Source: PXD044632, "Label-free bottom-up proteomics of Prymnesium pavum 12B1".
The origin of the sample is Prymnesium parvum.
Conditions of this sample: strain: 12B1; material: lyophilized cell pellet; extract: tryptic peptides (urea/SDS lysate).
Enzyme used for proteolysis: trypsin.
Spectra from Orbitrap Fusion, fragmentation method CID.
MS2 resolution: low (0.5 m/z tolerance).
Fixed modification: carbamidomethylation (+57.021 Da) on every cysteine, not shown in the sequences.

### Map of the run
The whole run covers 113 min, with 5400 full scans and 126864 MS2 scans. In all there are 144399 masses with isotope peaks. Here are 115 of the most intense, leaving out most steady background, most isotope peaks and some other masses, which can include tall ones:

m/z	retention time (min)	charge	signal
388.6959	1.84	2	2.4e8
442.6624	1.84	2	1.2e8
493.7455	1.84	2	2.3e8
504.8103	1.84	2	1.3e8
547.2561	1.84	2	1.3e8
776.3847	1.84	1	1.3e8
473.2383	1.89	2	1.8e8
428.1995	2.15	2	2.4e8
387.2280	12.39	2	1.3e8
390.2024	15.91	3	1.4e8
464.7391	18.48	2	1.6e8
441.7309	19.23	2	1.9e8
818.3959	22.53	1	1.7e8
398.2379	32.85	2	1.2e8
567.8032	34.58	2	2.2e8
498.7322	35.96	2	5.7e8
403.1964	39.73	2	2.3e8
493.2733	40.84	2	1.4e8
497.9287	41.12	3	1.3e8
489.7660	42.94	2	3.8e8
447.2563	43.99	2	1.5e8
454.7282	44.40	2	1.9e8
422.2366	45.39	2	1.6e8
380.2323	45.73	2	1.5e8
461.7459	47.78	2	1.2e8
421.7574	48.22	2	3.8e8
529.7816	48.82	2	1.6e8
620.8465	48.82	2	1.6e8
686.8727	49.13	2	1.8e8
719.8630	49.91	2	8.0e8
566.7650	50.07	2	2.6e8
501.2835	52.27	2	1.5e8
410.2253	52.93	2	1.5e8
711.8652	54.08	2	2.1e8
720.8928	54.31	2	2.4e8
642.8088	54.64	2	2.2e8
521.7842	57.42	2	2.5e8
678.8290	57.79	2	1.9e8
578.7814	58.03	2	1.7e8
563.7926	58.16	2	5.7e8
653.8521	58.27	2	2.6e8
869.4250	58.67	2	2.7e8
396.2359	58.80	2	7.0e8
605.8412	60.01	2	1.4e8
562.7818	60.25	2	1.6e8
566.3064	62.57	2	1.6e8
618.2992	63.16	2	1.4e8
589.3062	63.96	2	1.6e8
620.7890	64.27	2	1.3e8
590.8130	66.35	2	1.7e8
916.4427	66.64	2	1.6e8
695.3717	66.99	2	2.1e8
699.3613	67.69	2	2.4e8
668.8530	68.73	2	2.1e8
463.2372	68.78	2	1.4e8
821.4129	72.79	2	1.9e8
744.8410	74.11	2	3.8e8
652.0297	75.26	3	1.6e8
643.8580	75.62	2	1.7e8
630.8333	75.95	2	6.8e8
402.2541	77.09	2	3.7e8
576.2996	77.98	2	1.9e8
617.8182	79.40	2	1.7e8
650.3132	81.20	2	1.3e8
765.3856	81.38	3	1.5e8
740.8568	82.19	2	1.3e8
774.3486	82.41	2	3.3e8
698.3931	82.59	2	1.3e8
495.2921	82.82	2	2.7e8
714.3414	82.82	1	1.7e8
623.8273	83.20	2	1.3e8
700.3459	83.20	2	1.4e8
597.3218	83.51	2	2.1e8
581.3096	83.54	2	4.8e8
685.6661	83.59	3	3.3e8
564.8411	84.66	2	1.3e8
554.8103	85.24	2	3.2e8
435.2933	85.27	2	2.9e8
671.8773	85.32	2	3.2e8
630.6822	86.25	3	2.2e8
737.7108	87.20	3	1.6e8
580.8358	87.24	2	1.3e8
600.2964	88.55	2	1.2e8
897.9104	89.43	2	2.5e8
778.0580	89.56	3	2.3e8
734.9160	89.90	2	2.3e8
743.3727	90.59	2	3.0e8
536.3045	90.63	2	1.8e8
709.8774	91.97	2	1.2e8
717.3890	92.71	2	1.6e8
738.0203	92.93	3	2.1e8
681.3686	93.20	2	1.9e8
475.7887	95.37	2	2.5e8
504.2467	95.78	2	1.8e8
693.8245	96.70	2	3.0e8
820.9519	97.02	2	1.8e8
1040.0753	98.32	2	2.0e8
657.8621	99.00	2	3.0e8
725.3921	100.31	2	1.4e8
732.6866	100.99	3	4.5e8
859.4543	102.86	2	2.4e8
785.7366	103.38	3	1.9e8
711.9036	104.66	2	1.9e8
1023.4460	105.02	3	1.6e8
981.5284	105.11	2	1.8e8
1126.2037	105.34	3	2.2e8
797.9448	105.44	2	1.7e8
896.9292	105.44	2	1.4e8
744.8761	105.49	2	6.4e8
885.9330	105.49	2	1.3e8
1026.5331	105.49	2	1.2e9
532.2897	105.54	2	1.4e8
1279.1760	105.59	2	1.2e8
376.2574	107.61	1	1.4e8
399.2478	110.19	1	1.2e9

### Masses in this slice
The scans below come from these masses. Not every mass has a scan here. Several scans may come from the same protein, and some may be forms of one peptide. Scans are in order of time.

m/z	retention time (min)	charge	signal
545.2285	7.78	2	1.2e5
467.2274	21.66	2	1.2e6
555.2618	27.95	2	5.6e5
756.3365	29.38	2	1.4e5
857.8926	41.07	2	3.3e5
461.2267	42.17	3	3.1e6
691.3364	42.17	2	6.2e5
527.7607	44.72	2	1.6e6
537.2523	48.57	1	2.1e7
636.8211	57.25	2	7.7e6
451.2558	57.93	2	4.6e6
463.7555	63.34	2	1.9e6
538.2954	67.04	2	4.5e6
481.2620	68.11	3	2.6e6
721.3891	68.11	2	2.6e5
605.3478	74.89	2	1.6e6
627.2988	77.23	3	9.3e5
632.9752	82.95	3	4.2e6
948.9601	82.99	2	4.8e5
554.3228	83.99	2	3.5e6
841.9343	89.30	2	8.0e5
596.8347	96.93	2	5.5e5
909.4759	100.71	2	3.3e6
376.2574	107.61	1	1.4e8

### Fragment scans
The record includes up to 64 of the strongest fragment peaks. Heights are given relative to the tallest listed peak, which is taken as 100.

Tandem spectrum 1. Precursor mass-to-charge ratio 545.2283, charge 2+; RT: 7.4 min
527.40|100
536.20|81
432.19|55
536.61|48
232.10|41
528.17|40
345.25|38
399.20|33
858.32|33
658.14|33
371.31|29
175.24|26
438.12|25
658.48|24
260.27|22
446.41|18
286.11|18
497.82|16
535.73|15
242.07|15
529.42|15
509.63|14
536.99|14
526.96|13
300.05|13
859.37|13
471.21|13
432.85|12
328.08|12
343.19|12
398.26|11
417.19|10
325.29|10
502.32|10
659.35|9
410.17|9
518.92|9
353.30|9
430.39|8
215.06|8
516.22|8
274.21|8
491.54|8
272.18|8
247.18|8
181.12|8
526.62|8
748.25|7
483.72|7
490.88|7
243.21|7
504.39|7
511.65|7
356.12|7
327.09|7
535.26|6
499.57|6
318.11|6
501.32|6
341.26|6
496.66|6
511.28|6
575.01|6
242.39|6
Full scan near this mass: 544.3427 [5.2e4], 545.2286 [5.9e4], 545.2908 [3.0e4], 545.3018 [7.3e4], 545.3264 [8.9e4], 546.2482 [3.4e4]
Fragment assignments:
536.20,parent-H2O++
432.19,y4
232.10,y2
858.32,b8
658.14,b6
371.31,b3
175.24,y1
859.37,b8 isotope
343.19,a3 or y3-H2O
410.17,b4-H2O
353.30,b3-H2O
215.06,b2
274.21,y5++
Assignment: [Acetyl]-GDRGDDAEGR, 95%
Protein: RRM domain-containing protein (AB1Y20_015521, A0AB34JX08)

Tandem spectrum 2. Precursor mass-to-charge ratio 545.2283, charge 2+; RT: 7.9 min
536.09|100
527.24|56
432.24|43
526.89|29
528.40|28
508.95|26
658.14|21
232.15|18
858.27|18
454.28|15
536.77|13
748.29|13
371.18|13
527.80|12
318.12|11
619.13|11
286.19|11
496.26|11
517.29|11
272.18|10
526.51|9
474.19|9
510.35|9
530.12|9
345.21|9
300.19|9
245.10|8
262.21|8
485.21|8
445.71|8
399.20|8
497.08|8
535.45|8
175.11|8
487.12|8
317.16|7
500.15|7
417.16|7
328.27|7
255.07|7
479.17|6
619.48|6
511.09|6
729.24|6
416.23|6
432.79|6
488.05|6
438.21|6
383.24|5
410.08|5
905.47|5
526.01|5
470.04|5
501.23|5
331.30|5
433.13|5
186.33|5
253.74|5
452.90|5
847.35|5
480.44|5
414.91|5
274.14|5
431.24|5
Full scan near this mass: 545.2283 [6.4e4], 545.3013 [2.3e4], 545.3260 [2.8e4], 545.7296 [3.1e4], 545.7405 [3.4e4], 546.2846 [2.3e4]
The same precursor as scan 1. Shared peaks include scan 1's b3, b6, b8, y1, y2, y4 and y5++.
Fragment assignments:
536.09,parent-H2O++
432.24,y4
658.14,b6
232.15,y2
858.27,b8
371.18,b3
272.18,b5++
175.11,y1
729.24,b7
438.21,y8++
274.14,y5++
Assignment: [Acetyl]-GDRGDDAEGR, 99%
Protein: RRM domain-containing protein (AB1Y20_015521, A0AB34JX08)

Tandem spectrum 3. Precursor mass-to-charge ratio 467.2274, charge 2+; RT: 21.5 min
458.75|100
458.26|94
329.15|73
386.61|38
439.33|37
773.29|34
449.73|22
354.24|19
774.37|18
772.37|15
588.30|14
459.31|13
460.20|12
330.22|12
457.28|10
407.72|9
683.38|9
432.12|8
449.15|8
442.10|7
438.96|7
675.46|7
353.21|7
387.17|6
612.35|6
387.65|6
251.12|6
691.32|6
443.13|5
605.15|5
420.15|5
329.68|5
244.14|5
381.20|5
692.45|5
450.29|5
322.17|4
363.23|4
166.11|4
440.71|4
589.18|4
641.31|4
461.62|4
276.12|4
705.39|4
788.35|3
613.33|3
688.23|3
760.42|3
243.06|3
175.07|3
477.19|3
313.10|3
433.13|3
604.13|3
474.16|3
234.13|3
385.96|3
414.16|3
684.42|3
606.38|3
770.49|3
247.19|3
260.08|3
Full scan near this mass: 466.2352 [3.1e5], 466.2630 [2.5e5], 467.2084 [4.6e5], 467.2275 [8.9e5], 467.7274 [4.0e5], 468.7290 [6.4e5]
Fragment assignments:
458.26,parent-H2O++
329.15,y3
588.30,b5-NH3
457.28,y4
691.32,y6
605.15,b5
589.18,b5-NH3 isotope
788.35,y7-NH3
243.06,b2
175.07,y1
477.19,b4
313.10,b3-NH3
Assignment: QNSFQPGR, 95%
Protein: Thioredoxin-like fold domain-containing protein (AB1Y20_015803, A0AB34JYT0)

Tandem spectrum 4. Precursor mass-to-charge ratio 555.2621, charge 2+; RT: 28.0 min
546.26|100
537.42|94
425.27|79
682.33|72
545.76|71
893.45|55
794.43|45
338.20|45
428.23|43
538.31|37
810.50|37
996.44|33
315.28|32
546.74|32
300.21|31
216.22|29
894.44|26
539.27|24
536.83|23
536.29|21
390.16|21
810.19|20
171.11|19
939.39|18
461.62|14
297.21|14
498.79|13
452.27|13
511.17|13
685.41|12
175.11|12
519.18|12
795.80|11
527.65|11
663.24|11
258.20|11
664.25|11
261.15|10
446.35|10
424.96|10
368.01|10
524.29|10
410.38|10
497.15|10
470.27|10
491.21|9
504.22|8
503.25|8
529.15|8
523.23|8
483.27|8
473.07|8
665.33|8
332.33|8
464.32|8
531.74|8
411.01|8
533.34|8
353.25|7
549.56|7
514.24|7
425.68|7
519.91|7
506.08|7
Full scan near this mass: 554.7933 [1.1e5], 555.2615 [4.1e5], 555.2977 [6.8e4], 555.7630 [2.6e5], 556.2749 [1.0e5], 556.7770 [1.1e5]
Fragment assignments:
546.26,parent-H2O++
425.27,y3
682.33,y5
338.20,y2
428.23,b4
810.50,y6
996.44,y8
300.21,b3
536.29,y4-H2O
171.11,b2
939.39,y7
498.79,y8++
685.41,b6
175.11,y1
470.27,y7++
Assignment: LGEQQESYR, 99%
Protein: Coiled-coil domain-containing protein 6 (AB1Y20_021855, A0AB34JMP1)

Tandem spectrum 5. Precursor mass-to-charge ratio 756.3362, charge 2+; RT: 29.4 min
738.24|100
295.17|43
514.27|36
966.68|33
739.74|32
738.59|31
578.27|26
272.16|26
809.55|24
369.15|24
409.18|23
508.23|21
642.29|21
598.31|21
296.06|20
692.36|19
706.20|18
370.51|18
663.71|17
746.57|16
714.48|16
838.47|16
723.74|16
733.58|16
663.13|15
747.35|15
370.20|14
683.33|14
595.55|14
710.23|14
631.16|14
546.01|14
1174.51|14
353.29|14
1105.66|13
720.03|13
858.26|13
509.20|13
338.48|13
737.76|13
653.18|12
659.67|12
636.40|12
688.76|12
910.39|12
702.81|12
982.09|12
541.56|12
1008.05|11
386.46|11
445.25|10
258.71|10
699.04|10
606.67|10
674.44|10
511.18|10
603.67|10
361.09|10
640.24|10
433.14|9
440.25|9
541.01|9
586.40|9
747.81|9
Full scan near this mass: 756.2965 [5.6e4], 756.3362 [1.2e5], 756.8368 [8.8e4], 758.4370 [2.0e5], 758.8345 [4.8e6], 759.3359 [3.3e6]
Fragment assignments:
966.68,y8
409.18,y3
508.23,y4
838.47,y7
1174.51,b12
636.40,y5
674.44,b7
Assignment: GDSSQAQDSQVAYR, 99%
Protein: CUB domain-containing protein (AB1Y20_003792, A0AB34J7A8)

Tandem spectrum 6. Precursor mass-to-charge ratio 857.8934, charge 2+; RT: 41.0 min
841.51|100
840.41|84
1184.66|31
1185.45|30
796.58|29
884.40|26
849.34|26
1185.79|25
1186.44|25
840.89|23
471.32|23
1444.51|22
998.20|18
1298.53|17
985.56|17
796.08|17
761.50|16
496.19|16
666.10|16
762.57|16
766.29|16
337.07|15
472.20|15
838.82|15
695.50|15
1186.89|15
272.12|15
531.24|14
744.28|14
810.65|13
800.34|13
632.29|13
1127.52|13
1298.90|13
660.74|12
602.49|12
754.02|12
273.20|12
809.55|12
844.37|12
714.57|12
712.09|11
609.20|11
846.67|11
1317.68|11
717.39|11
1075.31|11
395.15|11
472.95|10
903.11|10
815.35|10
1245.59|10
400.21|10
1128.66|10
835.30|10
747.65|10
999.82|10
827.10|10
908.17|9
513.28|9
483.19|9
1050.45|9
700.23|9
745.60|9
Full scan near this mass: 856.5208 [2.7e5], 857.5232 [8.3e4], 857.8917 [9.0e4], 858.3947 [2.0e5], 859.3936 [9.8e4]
Fragment assignments:
1184.66,y11
796.58,y7
471.32,y4
1298.53,b13-NH3
272.12,y2
531.24,b5
1127.52,y10 or b11-H2O
717.39,b7
815.35,b8-NH3
400.21,y3
513.28,b5-H2O
700.23,b7-NH3
Assignment: ETSNVGEDSPEVAQPR, 90%
Protein: CUB domain-containing protein (AB1Y20_003792, A0AB34J7A8)

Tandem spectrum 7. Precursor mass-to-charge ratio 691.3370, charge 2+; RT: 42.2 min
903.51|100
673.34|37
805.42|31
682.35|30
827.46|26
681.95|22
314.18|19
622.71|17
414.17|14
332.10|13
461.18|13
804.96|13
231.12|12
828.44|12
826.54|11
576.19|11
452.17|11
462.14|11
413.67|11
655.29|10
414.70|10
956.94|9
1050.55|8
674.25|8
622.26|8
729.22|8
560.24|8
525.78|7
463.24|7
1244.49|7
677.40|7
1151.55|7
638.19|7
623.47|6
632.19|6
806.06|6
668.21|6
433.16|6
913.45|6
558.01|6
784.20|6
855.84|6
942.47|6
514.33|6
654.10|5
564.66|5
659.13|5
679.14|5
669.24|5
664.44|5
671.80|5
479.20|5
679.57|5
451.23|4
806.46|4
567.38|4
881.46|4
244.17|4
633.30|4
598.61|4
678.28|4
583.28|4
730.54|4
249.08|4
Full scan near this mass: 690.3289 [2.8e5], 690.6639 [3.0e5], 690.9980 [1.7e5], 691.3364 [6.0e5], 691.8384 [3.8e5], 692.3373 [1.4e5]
Fragment assignments:
903.51,y7
682.35,parent-H2O++
314.18,b3-H2O
332.10,b3
461.18,b4-H2O
231.12,b2
576.19,b5
452.17,y7++
1050.55,y8
525.78,y8++
677.40,y5
1151.55,y9
514.33,y4
479.20,b4
451.23,a4
244.17,y2
678.28,y5 isotope
Assignment: TETFPEYNRPK, 99%
Protein: Galactose oxidase-like Early set domain-containing protein (AB1Y20_017214, A0AB34IB56)

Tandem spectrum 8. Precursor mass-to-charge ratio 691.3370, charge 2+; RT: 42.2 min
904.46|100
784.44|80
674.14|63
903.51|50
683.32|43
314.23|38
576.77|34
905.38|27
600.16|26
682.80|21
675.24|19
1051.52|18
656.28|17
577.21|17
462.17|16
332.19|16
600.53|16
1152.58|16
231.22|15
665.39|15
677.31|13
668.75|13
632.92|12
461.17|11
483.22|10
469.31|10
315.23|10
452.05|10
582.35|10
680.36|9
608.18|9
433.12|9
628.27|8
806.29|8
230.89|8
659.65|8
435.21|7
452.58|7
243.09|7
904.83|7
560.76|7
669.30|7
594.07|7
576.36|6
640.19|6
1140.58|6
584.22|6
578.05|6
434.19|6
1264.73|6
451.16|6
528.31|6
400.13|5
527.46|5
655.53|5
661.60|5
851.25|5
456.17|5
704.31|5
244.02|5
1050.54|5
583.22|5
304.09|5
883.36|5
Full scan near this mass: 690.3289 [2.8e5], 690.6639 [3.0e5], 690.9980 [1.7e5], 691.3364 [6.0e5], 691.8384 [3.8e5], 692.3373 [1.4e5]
The same precursor as scan 7 and at about the same time. The peaks in common include scan 7's b2, b3, y5, y7 and y8.
Fragment assignments:
903.51,y7
683.32,parent-NH3++
314.23,b3-H2O
576.77,y9++
332.19,b3
231.22,b2
677.31,y5
461.17,b4-H2O
806.29,y6
451.16,a4
400.13,y3
1050.54,y8
304.09,a3
Assignment: TETFPEYNRPK, 99%
Protein: Galactose oxidase-like Early set domain-containing protein (AB1Y20_017214, A0AB34IB56)

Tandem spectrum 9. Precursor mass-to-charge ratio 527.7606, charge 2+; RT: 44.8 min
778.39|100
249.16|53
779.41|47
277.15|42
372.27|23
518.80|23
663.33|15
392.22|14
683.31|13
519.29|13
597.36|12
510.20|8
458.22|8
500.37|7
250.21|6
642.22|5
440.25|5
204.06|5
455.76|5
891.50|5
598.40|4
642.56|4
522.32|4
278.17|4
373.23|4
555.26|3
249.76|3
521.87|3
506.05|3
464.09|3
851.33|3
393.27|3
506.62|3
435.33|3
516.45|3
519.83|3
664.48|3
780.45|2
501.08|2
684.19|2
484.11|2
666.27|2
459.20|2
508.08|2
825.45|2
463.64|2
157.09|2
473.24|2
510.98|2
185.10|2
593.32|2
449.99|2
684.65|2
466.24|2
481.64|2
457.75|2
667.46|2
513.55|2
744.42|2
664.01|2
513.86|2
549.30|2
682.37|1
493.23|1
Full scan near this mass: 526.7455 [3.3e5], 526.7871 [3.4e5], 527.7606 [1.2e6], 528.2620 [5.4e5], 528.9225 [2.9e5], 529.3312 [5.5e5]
Fragment assignments:
778.39,y7
249.16,a2
779.41,y7 isotope
277.15,b2
372.27,y4
518.80,parent-H2O++
663.33,y6
392.22,b3
683.31,b5
500.37,y5
204.06,y2
373.23,y4 isotope
555.26,b4
851.33,b7
393.27,b3 isotope
684.19,b5 isotope
666.27,b5-NH3
Assignment: YLDYQPAGK, 99%
Protein: Thioredoxin-like fold domain-containing protein (AB1Y20_015803, A0AB34JYT0)

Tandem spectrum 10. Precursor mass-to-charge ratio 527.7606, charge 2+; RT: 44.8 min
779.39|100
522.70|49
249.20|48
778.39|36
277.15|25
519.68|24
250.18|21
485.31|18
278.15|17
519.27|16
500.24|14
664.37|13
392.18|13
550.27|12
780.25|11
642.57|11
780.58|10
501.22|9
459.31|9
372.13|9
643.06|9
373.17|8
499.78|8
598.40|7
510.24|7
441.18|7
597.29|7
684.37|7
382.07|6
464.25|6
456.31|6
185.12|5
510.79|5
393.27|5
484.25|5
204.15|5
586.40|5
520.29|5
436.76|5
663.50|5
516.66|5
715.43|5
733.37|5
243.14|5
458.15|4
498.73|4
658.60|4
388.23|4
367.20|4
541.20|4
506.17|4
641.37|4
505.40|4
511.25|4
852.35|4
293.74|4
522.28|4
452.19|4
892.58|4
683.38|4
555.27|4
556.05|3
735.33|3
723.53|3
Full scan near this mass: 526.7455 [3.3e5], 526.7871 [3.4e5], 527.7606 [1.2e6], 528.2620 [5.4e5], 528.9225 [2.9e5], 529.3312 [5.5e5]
Same precursor as scan 9 and at about the same time. Shared peaks include that scan's b2, b3, b4, b5, y2, y4, y5 and y7.
Fragment assignments:
249.20,a2
778.39,y7
277.15,b2
500.24,y5
392.18,b3
372.13,y4
204.15,y2
683.38,b5
555.27,b4
Assignment: YLDYQPAGK, 99%
Protein: Thioredoxin-like fold domain-containing protein (AB1Y20_015803, A0AB34JYT0)

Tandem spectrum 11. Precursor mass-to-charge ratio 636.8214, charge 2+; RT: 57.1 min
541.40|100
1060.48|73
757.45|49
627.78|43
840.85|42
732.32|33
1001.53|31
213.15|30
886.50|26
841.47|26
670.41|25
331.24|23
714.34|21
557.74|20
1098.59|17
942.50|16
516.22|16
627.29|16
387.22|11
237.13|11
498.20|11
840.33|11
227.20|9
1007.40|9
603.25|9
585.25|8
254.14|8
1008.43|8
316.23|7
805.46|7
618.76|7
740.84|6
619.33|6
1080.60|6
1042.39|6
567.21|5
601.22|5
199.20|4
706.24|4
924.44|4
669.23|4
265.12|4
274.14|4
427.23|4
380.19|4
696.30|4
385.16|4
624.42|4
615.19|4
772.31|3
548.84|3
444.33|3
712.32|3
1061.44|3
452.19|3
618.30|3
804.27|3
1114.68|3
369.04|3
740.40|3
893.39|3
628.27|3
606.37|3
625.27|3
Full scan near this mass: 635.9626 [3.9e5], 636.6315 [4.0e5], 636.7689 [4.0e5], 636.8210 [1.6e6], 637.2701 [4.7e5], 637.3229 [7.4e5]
Fragment assignments:
541.40,y5
757.45,y7
627.78,parent-H2O++
732.32,b7
1001.53,y9
886.50,y8
670.41,y6
331.24,y3
714.34,b7-H2O
557.74,y10++
1098.59,b11
942.50,b9
516.22,b5
387.22,b4
498.20,b5-H2O
603.25,b6
585.25,b6-H2O
254.14,b3-H2O
1080.60,b11-H2O
924.44,b9-H2O
274.14,y2
427.23,y4-NH3
444.33,y4
1114.68,y10
740.40,y7-NH3
Assignment: ASLDESEPIGVR, 99%
Protein: Galactose oxidase-like Early set domain-containing protein (AB1Y20_017214, A0AB34IB56)

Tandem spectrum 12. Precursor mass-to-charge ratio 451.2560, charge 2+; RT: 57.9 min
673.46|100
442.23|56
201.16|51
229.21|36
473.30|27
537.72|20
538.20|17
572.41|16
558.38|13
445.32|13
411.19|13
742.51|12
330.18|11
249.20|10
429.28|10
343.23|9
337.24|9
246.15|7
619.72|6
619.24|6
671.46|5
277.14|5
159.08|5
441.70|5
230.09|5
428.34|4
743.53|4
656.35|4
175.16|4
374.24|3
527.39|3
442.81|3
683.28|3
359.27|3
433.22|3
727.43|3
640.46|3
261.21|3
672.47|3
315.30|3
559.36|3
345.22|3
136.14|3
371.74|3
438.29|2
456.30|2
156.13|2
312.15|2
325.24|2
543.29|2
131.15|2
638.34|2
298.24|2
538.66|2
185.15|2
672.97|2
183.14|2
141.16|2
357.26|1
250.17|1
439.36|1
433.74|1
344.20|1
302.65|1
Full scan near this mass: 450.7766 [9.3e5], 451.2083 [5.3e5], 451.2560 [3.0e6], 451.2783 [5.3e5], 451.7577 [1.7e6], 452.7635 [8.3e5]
Fragment assignments:
673.46,y6
442.23,parent-H2O++
201.16,a2
229.21,b2
473.30,y4
572.41,y5
411.19,b4-H2O
330.18,b3
429.28,b4
337.24,y6++
246.15,y2
175.16,y1
359.27,y3
727.43,b7
456.30,y4-NH3
312.15,b3-H2O
543.29,b5
Assignment: DITVNIAR, 99%
Protein: RRM domain-containing protein (AB1Y20_015521, A0AB34JX08)

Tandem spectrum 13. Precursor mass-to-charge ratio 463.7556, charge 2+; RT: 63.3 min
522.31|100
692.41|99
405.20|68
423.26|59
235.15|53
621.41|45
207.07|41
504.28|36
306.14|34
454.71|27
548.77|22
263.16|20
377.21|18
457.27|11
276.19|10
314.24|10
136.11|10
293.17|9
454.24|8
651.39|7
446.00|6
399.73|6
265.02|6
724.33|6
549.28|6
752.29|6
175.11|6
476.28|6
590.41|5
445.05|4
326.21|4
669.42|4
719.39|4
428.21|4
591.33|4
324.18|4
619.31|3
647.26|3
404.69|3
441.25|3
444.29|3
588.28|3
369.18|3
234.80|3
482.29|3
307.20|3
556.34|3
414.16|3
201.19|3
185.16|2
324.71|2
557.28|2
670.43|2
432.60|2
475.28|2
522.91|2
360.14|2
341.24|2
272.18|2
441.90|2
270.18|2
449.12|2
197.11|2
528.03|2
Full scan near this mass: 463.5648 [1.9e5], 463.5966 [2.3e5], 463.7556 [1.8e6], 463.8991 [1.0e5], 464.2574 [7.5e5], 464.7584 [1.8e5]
Fragment assignments:
522.31,y4
692.41,y6
405.20,b4
423.26,y3
235.15,b2
621.41,y5
207.07,a2
504.28,b5
306.14,b3
454.71,parent-H2O++
377.21,a4
276.19,y2
136.11,imm Y
651.39,b6
175.11,y1
476.28,a5
Assignment: AYAVVFTR, 99%
Protein: Thioredoxin-like fold domain-containing protein (AB1Y20_015803, A0AB34JYT0)

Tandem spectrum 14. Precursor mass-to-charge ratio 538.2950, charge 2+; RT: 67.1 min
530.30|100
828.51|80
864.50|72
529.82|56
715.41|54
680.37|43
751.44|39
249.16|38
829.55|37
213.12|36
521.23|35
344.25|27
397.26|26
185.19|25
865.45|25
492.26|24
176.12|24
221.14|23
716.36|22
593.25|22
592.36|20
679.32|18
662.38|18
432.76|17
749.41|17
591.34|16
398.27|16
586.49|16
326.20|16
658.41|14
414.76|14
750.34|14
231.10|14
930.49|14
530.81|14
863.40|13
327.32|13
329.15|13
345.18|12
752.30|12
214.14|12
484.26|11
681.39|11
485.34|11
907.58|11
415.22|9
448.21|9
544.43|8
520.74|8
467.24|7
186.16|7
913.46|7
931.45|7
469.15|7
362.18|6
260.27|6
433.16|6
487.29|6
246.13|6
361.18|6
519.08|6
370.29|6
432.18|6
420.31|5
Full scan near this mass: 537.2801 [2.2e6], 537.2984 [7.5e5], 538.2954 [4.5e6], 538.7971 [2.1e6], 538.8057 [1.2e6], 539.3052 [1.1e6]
Fragment assignments:
715.41,b8
213.12,b2
397.26,b4
185.19,a2
716.36,b8 isotope
592.36,y5
679.32,y6
326.20,b3
750.34,y7
863.40,y8
484.26,b5
448.21,y3
361.18,y2
432.18,y8++
Assignment: VLLASGSSWR, 99%
Protein: Galactose oxidase-like Early set domain-containing protein (AB1Y20_017214, A0AB34IB56)

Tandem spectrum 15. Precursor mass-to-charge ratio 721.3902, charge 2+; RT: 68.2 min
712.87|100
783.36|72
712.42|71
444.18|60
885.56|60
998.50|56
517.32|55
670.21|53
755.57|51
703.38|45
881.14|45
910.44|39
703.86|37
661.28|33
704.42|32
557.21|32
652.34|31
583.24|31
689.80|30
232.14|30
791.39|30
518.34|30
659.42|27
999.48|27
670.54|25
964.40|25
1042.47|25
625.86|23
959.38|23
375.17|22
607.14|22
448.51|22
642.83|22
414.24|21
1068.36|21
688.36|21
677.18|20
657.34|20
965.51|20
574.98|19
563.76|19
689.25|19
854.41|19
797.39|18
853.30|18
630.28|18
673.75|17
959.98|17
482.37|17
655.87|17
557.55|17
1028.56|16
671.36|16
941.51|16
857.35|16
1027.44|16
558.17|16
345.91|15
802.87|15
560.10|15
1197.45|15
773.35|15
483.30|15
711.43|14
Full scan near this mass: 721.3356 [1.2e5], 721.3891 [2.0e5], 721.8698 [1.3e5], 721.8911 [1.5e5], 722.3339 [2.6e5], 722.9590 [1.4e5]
Fragment assignments:
783.36,y7
712.42,parent-H2O++
444.18,y4
885.56,b8
998.50,b9
670.21,y6
557.21,y5
583.24,y11++
232.14,y2
659.42,b6
999.48,b9 isotope
414.24,b3
854.41,y8
1028.56,y10
941.51,y9
560.10,a5
Assignment: LYHSSALLLPDGR, 99%
Protein: Galactose oxidase-like Early set domain-containing protein (AB1Y20_017214, A0AB34IB56)

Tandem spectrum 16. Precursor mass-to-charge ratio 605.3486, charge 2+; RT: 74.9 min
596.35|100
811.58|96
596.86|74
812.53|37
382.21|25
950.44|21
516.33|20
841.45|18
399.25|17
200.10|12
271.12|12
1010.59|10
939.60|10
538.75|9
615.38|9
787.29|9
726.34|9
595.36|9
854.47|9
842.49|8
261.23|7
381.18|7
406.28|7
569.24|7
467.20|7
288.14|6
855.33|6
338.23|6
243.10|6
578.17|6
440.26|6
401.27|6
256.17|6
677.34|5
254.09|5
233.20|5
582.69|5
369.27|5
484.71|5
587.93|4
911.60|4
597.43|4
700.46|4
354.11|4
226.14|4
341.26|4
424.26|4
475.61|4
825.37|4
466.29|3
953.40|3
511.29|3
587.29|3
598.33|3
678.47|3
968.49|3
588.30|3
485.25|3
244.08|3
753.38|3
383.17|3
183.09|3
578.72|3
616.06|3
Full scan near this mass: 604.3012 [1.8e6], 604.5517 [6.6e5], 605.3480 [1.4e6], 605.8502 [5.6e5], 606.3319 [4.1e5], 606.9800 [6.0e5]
Fragment assignments:
596.35,parent-H2O++
811.58,y7
812.53,y7 isotope
382.21,b4-NH3
516.33,y4
399.25,b4
200.10,b2
271.12,b3
1010.59,y9
939.60,y8
615.38,y5
595.36,b6
381.18,b4-H2O
406.28,y7++
288.14,y2
243.10,a3
401.27,y3
677.34,b7-NH3
254.09,b3-NH3
678.47,b7-NH3 isotope
383.17,b4-NH3 isotope
183.09,b2-NH3
Assignment: QAAQPVVDLIR, 99%
Protein: Uncharacterized protein (AB1Y20_012589, A0AB34IL46)

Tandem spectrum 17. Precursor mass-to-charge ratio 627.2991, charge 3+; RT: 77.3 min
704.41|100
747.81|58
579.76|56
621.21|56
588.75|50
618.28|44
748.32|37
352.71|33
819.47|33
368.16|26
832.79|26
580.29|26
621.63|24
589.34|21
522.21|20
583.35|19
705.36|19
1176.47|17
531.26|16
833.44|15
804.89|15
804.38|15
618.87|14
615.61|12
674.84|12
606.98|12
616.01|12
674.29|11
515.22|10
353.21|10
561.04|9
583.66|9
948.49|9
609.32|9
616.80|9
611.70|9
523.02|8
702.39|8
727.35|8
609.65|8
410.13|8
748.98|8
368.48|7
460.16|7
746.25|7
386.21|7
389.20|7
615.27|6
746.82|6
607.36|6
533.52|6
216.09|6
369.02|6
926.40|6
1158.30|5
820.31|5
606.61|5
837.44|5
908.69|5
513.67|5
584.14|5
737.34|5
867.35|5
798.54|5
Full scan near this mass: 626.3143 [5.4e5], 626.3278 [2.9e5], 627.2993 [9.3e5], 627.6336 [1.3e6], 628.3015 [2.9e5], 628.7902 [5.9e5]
Fragment assignments:
704.41,y6
747.81,y12++
579.76,b11-H2O++
621.21,parent-H2O+++
588.75,b11++
352.71,y6++
819.47,y7
368.16,b5-H2O
832.79,y14++
522.21,b10-H2O++
705.36,y6 isotope
1176.47,b11
531.26,b10++
804.89,y13++
674.29,y11++
515.22,b6-H2O
948.49,y8
460.16,y4
746.25,b14++
386.21,b5
389.20,y3
607.36,y5
216.09,b3
820.31,y7 isotope
737.34,b14-H2O++
867.35,b16++
Assignment: GGTGLFDRQEDPFANQK, 99%
Protein: Galactose oxidase-like Early set domain-containing protein (AB1Y20_017214, A0AB34IB56)

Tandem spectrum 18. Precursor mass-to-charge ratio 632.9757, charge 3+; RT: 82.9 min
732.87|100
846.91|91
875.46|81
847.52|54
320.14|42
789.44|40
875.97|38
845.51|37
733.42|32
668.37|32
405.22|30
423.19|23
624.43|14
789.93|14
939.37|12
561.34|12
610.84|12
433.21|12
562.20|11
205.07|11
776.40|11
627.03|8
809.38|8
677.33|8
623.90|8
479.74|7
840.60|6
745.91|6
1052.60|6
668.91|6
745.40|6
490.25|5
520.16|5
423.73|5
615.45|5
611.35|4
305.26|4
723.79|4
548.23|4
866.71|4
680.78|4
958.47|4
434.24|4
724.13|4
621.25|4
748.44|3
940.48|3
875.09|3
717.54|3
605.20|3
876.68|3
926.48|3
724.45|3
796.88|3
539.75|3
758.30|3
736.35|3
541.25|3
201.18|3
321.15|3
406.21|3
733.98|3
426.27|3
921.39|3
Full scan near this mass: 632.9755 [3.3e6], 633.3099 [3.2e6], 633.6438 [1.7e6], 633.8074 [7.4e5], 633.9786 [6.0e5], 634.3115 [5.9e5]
Fragment assignments:
846.91,y15++
875.46,y16++
847.52,b15++
320.14,b3
789.44,y14++
845.51,y8
668.37,y12++ or b12++
405.22,a4
423.19,y8++
939.37,b8
561.34,y10++
610.84,y11++ or b11++
433.21,b4
205.07,b2
776.40,b7
627.03,parent-H2O+++
479.74,y9++
1052.60,b9
305.26,y3
958.47,y9
748.44,y7
796.88,b14++
758.30,b7-H2O
921.39,b8-H2O
Assignment: FGDIEDVYLPADKETGK, 99%
Protein: RRM domain-containing protein (AB1Y20_015521, A0AB34JX08)

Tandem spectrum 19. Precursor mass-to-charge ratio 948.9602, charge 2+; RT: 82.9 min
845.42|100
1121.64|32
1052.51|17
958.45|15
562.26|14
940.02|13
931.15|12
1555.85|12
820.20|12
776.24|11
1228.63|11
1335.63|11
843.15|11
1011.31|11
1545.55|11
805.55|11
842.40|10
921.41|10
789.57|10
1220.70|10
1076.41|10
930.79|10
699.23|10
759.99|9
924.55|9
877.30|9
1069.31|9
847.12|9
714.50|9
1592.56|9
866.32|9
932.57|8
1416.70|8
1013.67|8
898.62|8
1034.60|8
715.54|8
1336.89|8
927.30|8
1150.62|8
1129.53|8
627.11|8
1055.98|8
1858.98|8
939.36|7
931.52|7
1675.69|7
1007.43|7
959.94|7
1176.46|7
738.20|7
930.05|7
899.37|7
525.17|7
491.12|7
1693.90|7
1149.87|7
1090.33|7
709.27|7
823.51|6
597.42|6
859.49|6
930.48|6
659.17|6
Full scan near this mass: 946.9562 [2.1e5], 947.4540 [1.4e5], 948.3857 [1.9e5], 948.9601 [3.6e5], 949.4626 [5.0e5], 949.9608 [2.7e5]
The same neutral mass as scan 18, in a different charge state and at about the same time. Recurring here: that scan's b7, b8, b9, y8, y9, y14++ and y15++.
Fragment assignments:
845.42,y8
1121.64,y10
1052.51,b9
958.45,y9
562.26,b5 or y5
940.02,parent-H2O++
776.24,b7
1335.63,b12 or y12
921.41,b8-H2O
789.57,y14++
1220.70,y11
847.12,y15++
939.36,b8
1693.90,b15
Assignment: FGDIEDVYLPADKETGK, 99%
Protein: RRM domain-containing protein (AB1Y20_015521, A0AB34JX08)

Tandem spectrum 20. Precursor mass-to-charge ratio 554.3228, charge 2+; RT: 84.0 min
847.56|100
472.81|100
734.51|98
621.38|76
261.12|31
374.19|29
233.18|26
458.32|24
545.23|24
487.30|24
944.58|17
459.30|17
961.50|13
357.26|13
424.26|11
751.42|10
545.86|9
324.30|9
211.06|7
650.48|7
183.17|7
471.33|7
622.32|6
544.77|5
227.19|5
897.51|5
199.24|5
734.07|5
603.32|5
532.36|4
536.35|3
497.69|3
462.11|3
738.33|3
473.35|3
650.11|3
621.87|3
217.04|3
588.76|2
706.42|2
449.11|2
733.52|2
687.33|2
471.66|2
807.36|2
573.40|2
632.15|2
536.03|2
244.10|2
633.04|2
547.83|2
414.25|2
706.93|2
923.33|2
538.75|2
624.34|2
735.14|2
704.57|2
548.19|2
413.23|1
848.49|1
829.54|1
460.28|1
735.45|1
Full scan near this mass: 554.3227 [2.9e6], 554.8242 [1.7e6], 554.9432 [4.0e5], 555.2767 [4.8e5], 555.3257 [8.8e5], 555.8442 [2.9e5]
Fragment assignments:
847.56,y7
472.81,y8++
734.51,y6
621.38,y5
261.12,b2
374.19,b3
233.18,a2
458.32,y4
545.23,parent-H2O++
487.30,b4
944.58,y8
961.50,b8
357.26,y3
424.26,y7++
751.42,b6
650.48,b5
603.32,y5-H2O
733.52,b6-H2O
Assignment: YPILYTPIK, 99%
Protein: Galactose oxidase-like Early set domain-containing protein (AB1Y20_017214, A0AB34IB56)

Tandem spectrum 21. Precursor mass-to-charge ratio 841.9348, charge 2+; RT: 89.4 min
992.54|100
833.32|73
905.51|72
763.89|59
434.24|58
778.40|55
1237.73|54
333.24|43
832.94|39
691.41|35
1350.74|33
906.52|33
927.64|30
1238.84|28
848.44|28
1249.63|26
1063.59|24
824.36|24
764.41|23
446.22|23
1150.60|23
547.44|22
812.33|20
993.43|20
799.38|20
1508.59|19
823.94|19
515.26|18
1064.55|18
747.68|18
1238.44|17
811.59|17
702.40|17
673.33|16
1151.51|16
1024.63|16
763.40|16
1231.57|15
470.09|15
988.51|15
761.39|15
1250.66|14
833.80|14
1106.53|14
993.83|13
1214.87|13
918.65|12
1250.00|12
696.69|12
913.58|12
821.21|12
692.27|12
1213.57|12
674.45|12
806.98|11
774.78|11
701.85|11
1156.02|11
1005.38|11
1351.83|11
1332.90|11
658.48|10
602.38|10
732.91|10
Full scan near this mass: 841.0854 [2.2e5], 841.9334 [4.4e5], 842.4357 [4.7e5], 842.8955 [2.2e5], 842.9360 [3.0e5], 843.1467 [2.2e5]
Fragment assignments:
992.54,y10
833.32,parent-H2O++
905.51,y9
434.24,y4
778.40,b8
1237.73,y13
333.24,y3
691.41,b7
1350.74,y14
906.52,y9 isotope
848.44,y8
1249.63,b13
1063.59,y11
446.22,b4
1150.60,y12
547.44,y5
993.43,y10 isotope
515.26,b5-H2O
1064.55,y11 isotope
673.33,b7-H2O
1151.51,y12 isotope
1231.57,b13-H2O
761.39,b8-NH3
692.27,b7 isotope
1351.83,y14 isotope
602.38,b6-H2O
732.91,y15++
Assignment: AFNISSASGTSLLTSAR, 99%
Protein: Coiled-coil domain-containing protein 6 (AB1Y20_021855, A0AB34JMP1)

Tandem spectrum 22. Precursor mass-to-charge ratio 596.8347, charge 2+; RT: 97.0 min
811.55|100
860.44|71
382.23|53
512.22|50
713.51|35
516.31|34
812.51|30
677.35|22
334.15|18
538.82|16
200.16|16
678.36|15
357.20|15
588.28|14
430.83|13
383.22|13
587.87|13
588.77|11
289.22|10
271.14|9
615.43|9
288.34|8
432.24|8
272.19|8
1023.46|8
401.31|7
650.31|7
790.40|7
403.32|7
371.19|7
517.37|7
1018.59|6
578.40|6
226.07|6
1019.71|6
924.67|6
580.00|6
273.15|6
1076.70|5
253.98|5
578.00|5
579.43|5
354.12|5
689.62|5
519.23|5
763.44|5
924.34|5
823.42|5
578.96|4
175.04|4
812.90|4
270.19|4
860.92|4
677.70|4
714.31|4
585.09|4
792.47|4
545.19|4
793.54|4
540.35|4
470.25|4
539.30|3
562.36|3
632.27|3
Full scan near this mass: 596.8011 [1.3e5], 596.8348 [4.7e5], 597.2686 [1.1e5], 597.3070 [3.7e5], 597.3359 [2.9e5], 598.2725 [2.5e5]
Relative to scan 16, the neutral mass is about 17.03 Da lighter. Shared peaks include scan 16's y2, y3, y4, y5 and y7. Moved by the same mass: that scan's b4 to 382.23, b6 to 578.40.
Fragment assignments:
811.55,y7
382.23,b4
516.31,y4
812.51,y7 isotope
677.35,b7
383.22,b4 isotope
587.87,parent-H2O++
271.14,y2-NH3
615.43,y5
288.34,y2
401.31,y3
517.37,y4 isotope
1018.59,b10
578.40,b6
226.07,a3
354.12,a4
175.04,y1
270.19,y2-H2O
792.47,b8
Assignment: [Gln->pyro-Glu]-QAAQPVVDLIR, 99%
Protein: Uncharacterized protein (AB1Y20_012589, A0AB34IL46)

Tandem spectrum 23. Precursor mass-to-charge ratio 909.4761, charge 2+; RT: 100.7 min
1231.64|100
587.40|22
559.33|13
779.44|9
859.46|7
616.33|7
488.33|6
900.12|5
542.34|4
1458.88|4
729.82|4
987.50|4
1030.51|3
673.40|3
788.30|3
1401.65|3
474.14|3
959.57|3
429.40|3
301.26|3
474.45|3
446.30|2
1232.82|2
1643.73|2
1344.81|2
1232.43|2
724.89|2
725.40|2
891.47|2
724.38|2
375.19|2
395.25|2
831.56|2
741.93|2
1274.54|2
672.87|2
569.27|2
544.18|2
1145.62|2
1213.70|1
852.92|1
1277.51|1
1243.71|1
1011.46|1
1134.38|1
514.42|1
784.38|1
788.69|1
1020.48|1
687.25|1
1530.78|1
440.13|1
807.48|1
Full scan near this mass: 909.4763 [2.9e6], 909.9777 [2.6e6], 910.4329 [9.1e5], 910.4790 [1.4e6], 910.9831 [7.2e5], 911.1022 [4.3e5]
Fragment assignments:
1231.64,y10
587.40,b6
559.33,a6
779.44,y14++
859.46,y7
616.33,y10++
1458.88,y13
729.82,y13++
987.50,y8
1030.51,b10
673.40,y5
788.30,y6
1401.65,y12
474.14,b5
959.57,b9
446.30,a5
1643.73,b15
1344.81,y11
1145.62,b11
1530.78,b14
Assignment: IFVGGLPFQADEQQIR, 99%
Protein: RRM domain-containing protein (AB1Y20_015521, A0AB34JX08)

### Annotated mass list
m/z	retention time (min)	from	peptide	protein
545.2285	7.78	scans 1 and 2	[Acetyl]-GDRGDDAEGR	RRM domain-containing protein (A0AB34JX08)
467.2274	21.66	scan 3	QNSFQPGR	Thioredoxin-like fold domain-containing protein (A0AB34JYT0)
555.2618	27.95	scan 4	LGEQQESYR	Coiled-coil domain-containing protein 6 (A0AB34JMP1)
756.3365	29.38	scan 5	GDSSQAQDSQVAYR	CUB domain-containing protein (A0AB34J7A8)
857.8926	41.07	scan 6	ETSNVGEDSPEVAQPR	CUB domain-containing protein (A0AB34J7A8)
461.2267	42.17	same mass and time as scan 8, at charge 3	TETFPEYNRPK	Galactose oxidase-like Early set domain-containing protein (A0AB34IB56)
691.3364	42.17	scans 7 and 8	TETFPEYNRPK	Galactose oxidase-like Early set domain-containing protein (A0AB34IB56)
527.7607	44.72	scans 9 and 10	YLDYQPAGK	Thioredoxin-like fold domain-containing protein (A0AB34JYT0)
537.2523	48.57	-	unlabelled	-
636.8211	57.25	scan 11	ASLDESEPIGVR	Galactose oxidase-like Early set domain-containing protein (A0AB34IB56)
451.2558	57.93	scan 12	DITVNIAR	RRM domain-containing protein (A0AB34JX08)
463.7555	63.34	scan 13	AYAVVFTR	Thioredoxin-like fold domain-containing protein (A0AB34JYT0)
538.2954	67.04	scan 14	VLLASGSSWR	Galactose oxidase-like Early set domain-containing protein (A0AB34IB56)
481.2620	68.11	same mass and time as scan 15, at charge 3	LYHSSALLLPDGR	Galactose oxidase-like Early set domain-containing protein (A0AB34IB56)
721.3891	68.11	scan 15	LYHSSALLLPDGR	Galactose oxidase-like Early set domain-containing protein (A0AB34IB56)
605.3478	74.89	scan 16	QAAQPVVDLIR	Uncharacterized protein (A0AB34IL46)
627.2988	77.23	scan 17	GGTGLFDRQEDPFANQK	Galactose oxidase-like Early set domain-containing protein (A0AB34IB56)
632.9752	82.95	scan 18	FGDIEDVYLPADKETGK	RRM domain-containing protein (A0AB34JX08)
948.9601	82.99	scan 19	FGDIEDVYLPADKETGK	RRM domain-containing protein (A0AB34JX08)
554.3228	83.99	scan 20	YPILYTPIK	Galactose oxidase-like Early set domain-containing protein (A0AB34IB56)
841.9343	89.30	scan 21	AFNISSASGTSLLTSAR	Coiled-coil domain-containing protein 6 (A0AB34JMP1)
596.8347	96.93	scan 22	[Gln->pyro-Glu]-QAAQPVVDLIR	Uncharacterized protein (A0AB34IL46)
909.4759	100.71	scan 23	IFVGGLPFQADEQQIR	RRM domain-containing protein (A0AB34JX08)
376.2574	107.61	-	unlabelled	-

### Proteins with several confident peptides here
- Scans 1, 2, 12, 18, 19 and 23: 4 peptides of RRM domain-containing protein (AB1Y20_015521, A0AB34JX08). These scans cover residues 2-11, 13-28, 34-50 and 81-88 of its 172 residues.
- Scans 3, 9, 10 and 13: 3 peptides of Thioredoxin-like fold domain-containing protein (AB1Y20_015803, A0AB34JYT0). These scans cover residues 55-63 and 89-104 of its 238 residues.
- Scans 4 and 21: 2 peptides of Coiled-coil domain-containing protein 6 (AB1Y20_021855, A0AB34JMP1). These scans cover residues 217-225 and 284-300 of its 354 residues.
- Scans 5 and 6: 2 peptides of CUB domain-containing protein (AB1Y20_003792, A0AB34J7A8). These scans cover residues 1271-1284 and 2566-2581 of its 2732 residues.
- Scans 7, 8, 11, 14, 15, 17 and 20: 6 peptides of Galactose oxidase-like Early set domain-containing protein (AB1Y20_017214, A0AB34IB56). These scans cover residues 103-112, 118-145, 554-562, 585-597 and 608-619 of its 815 residues.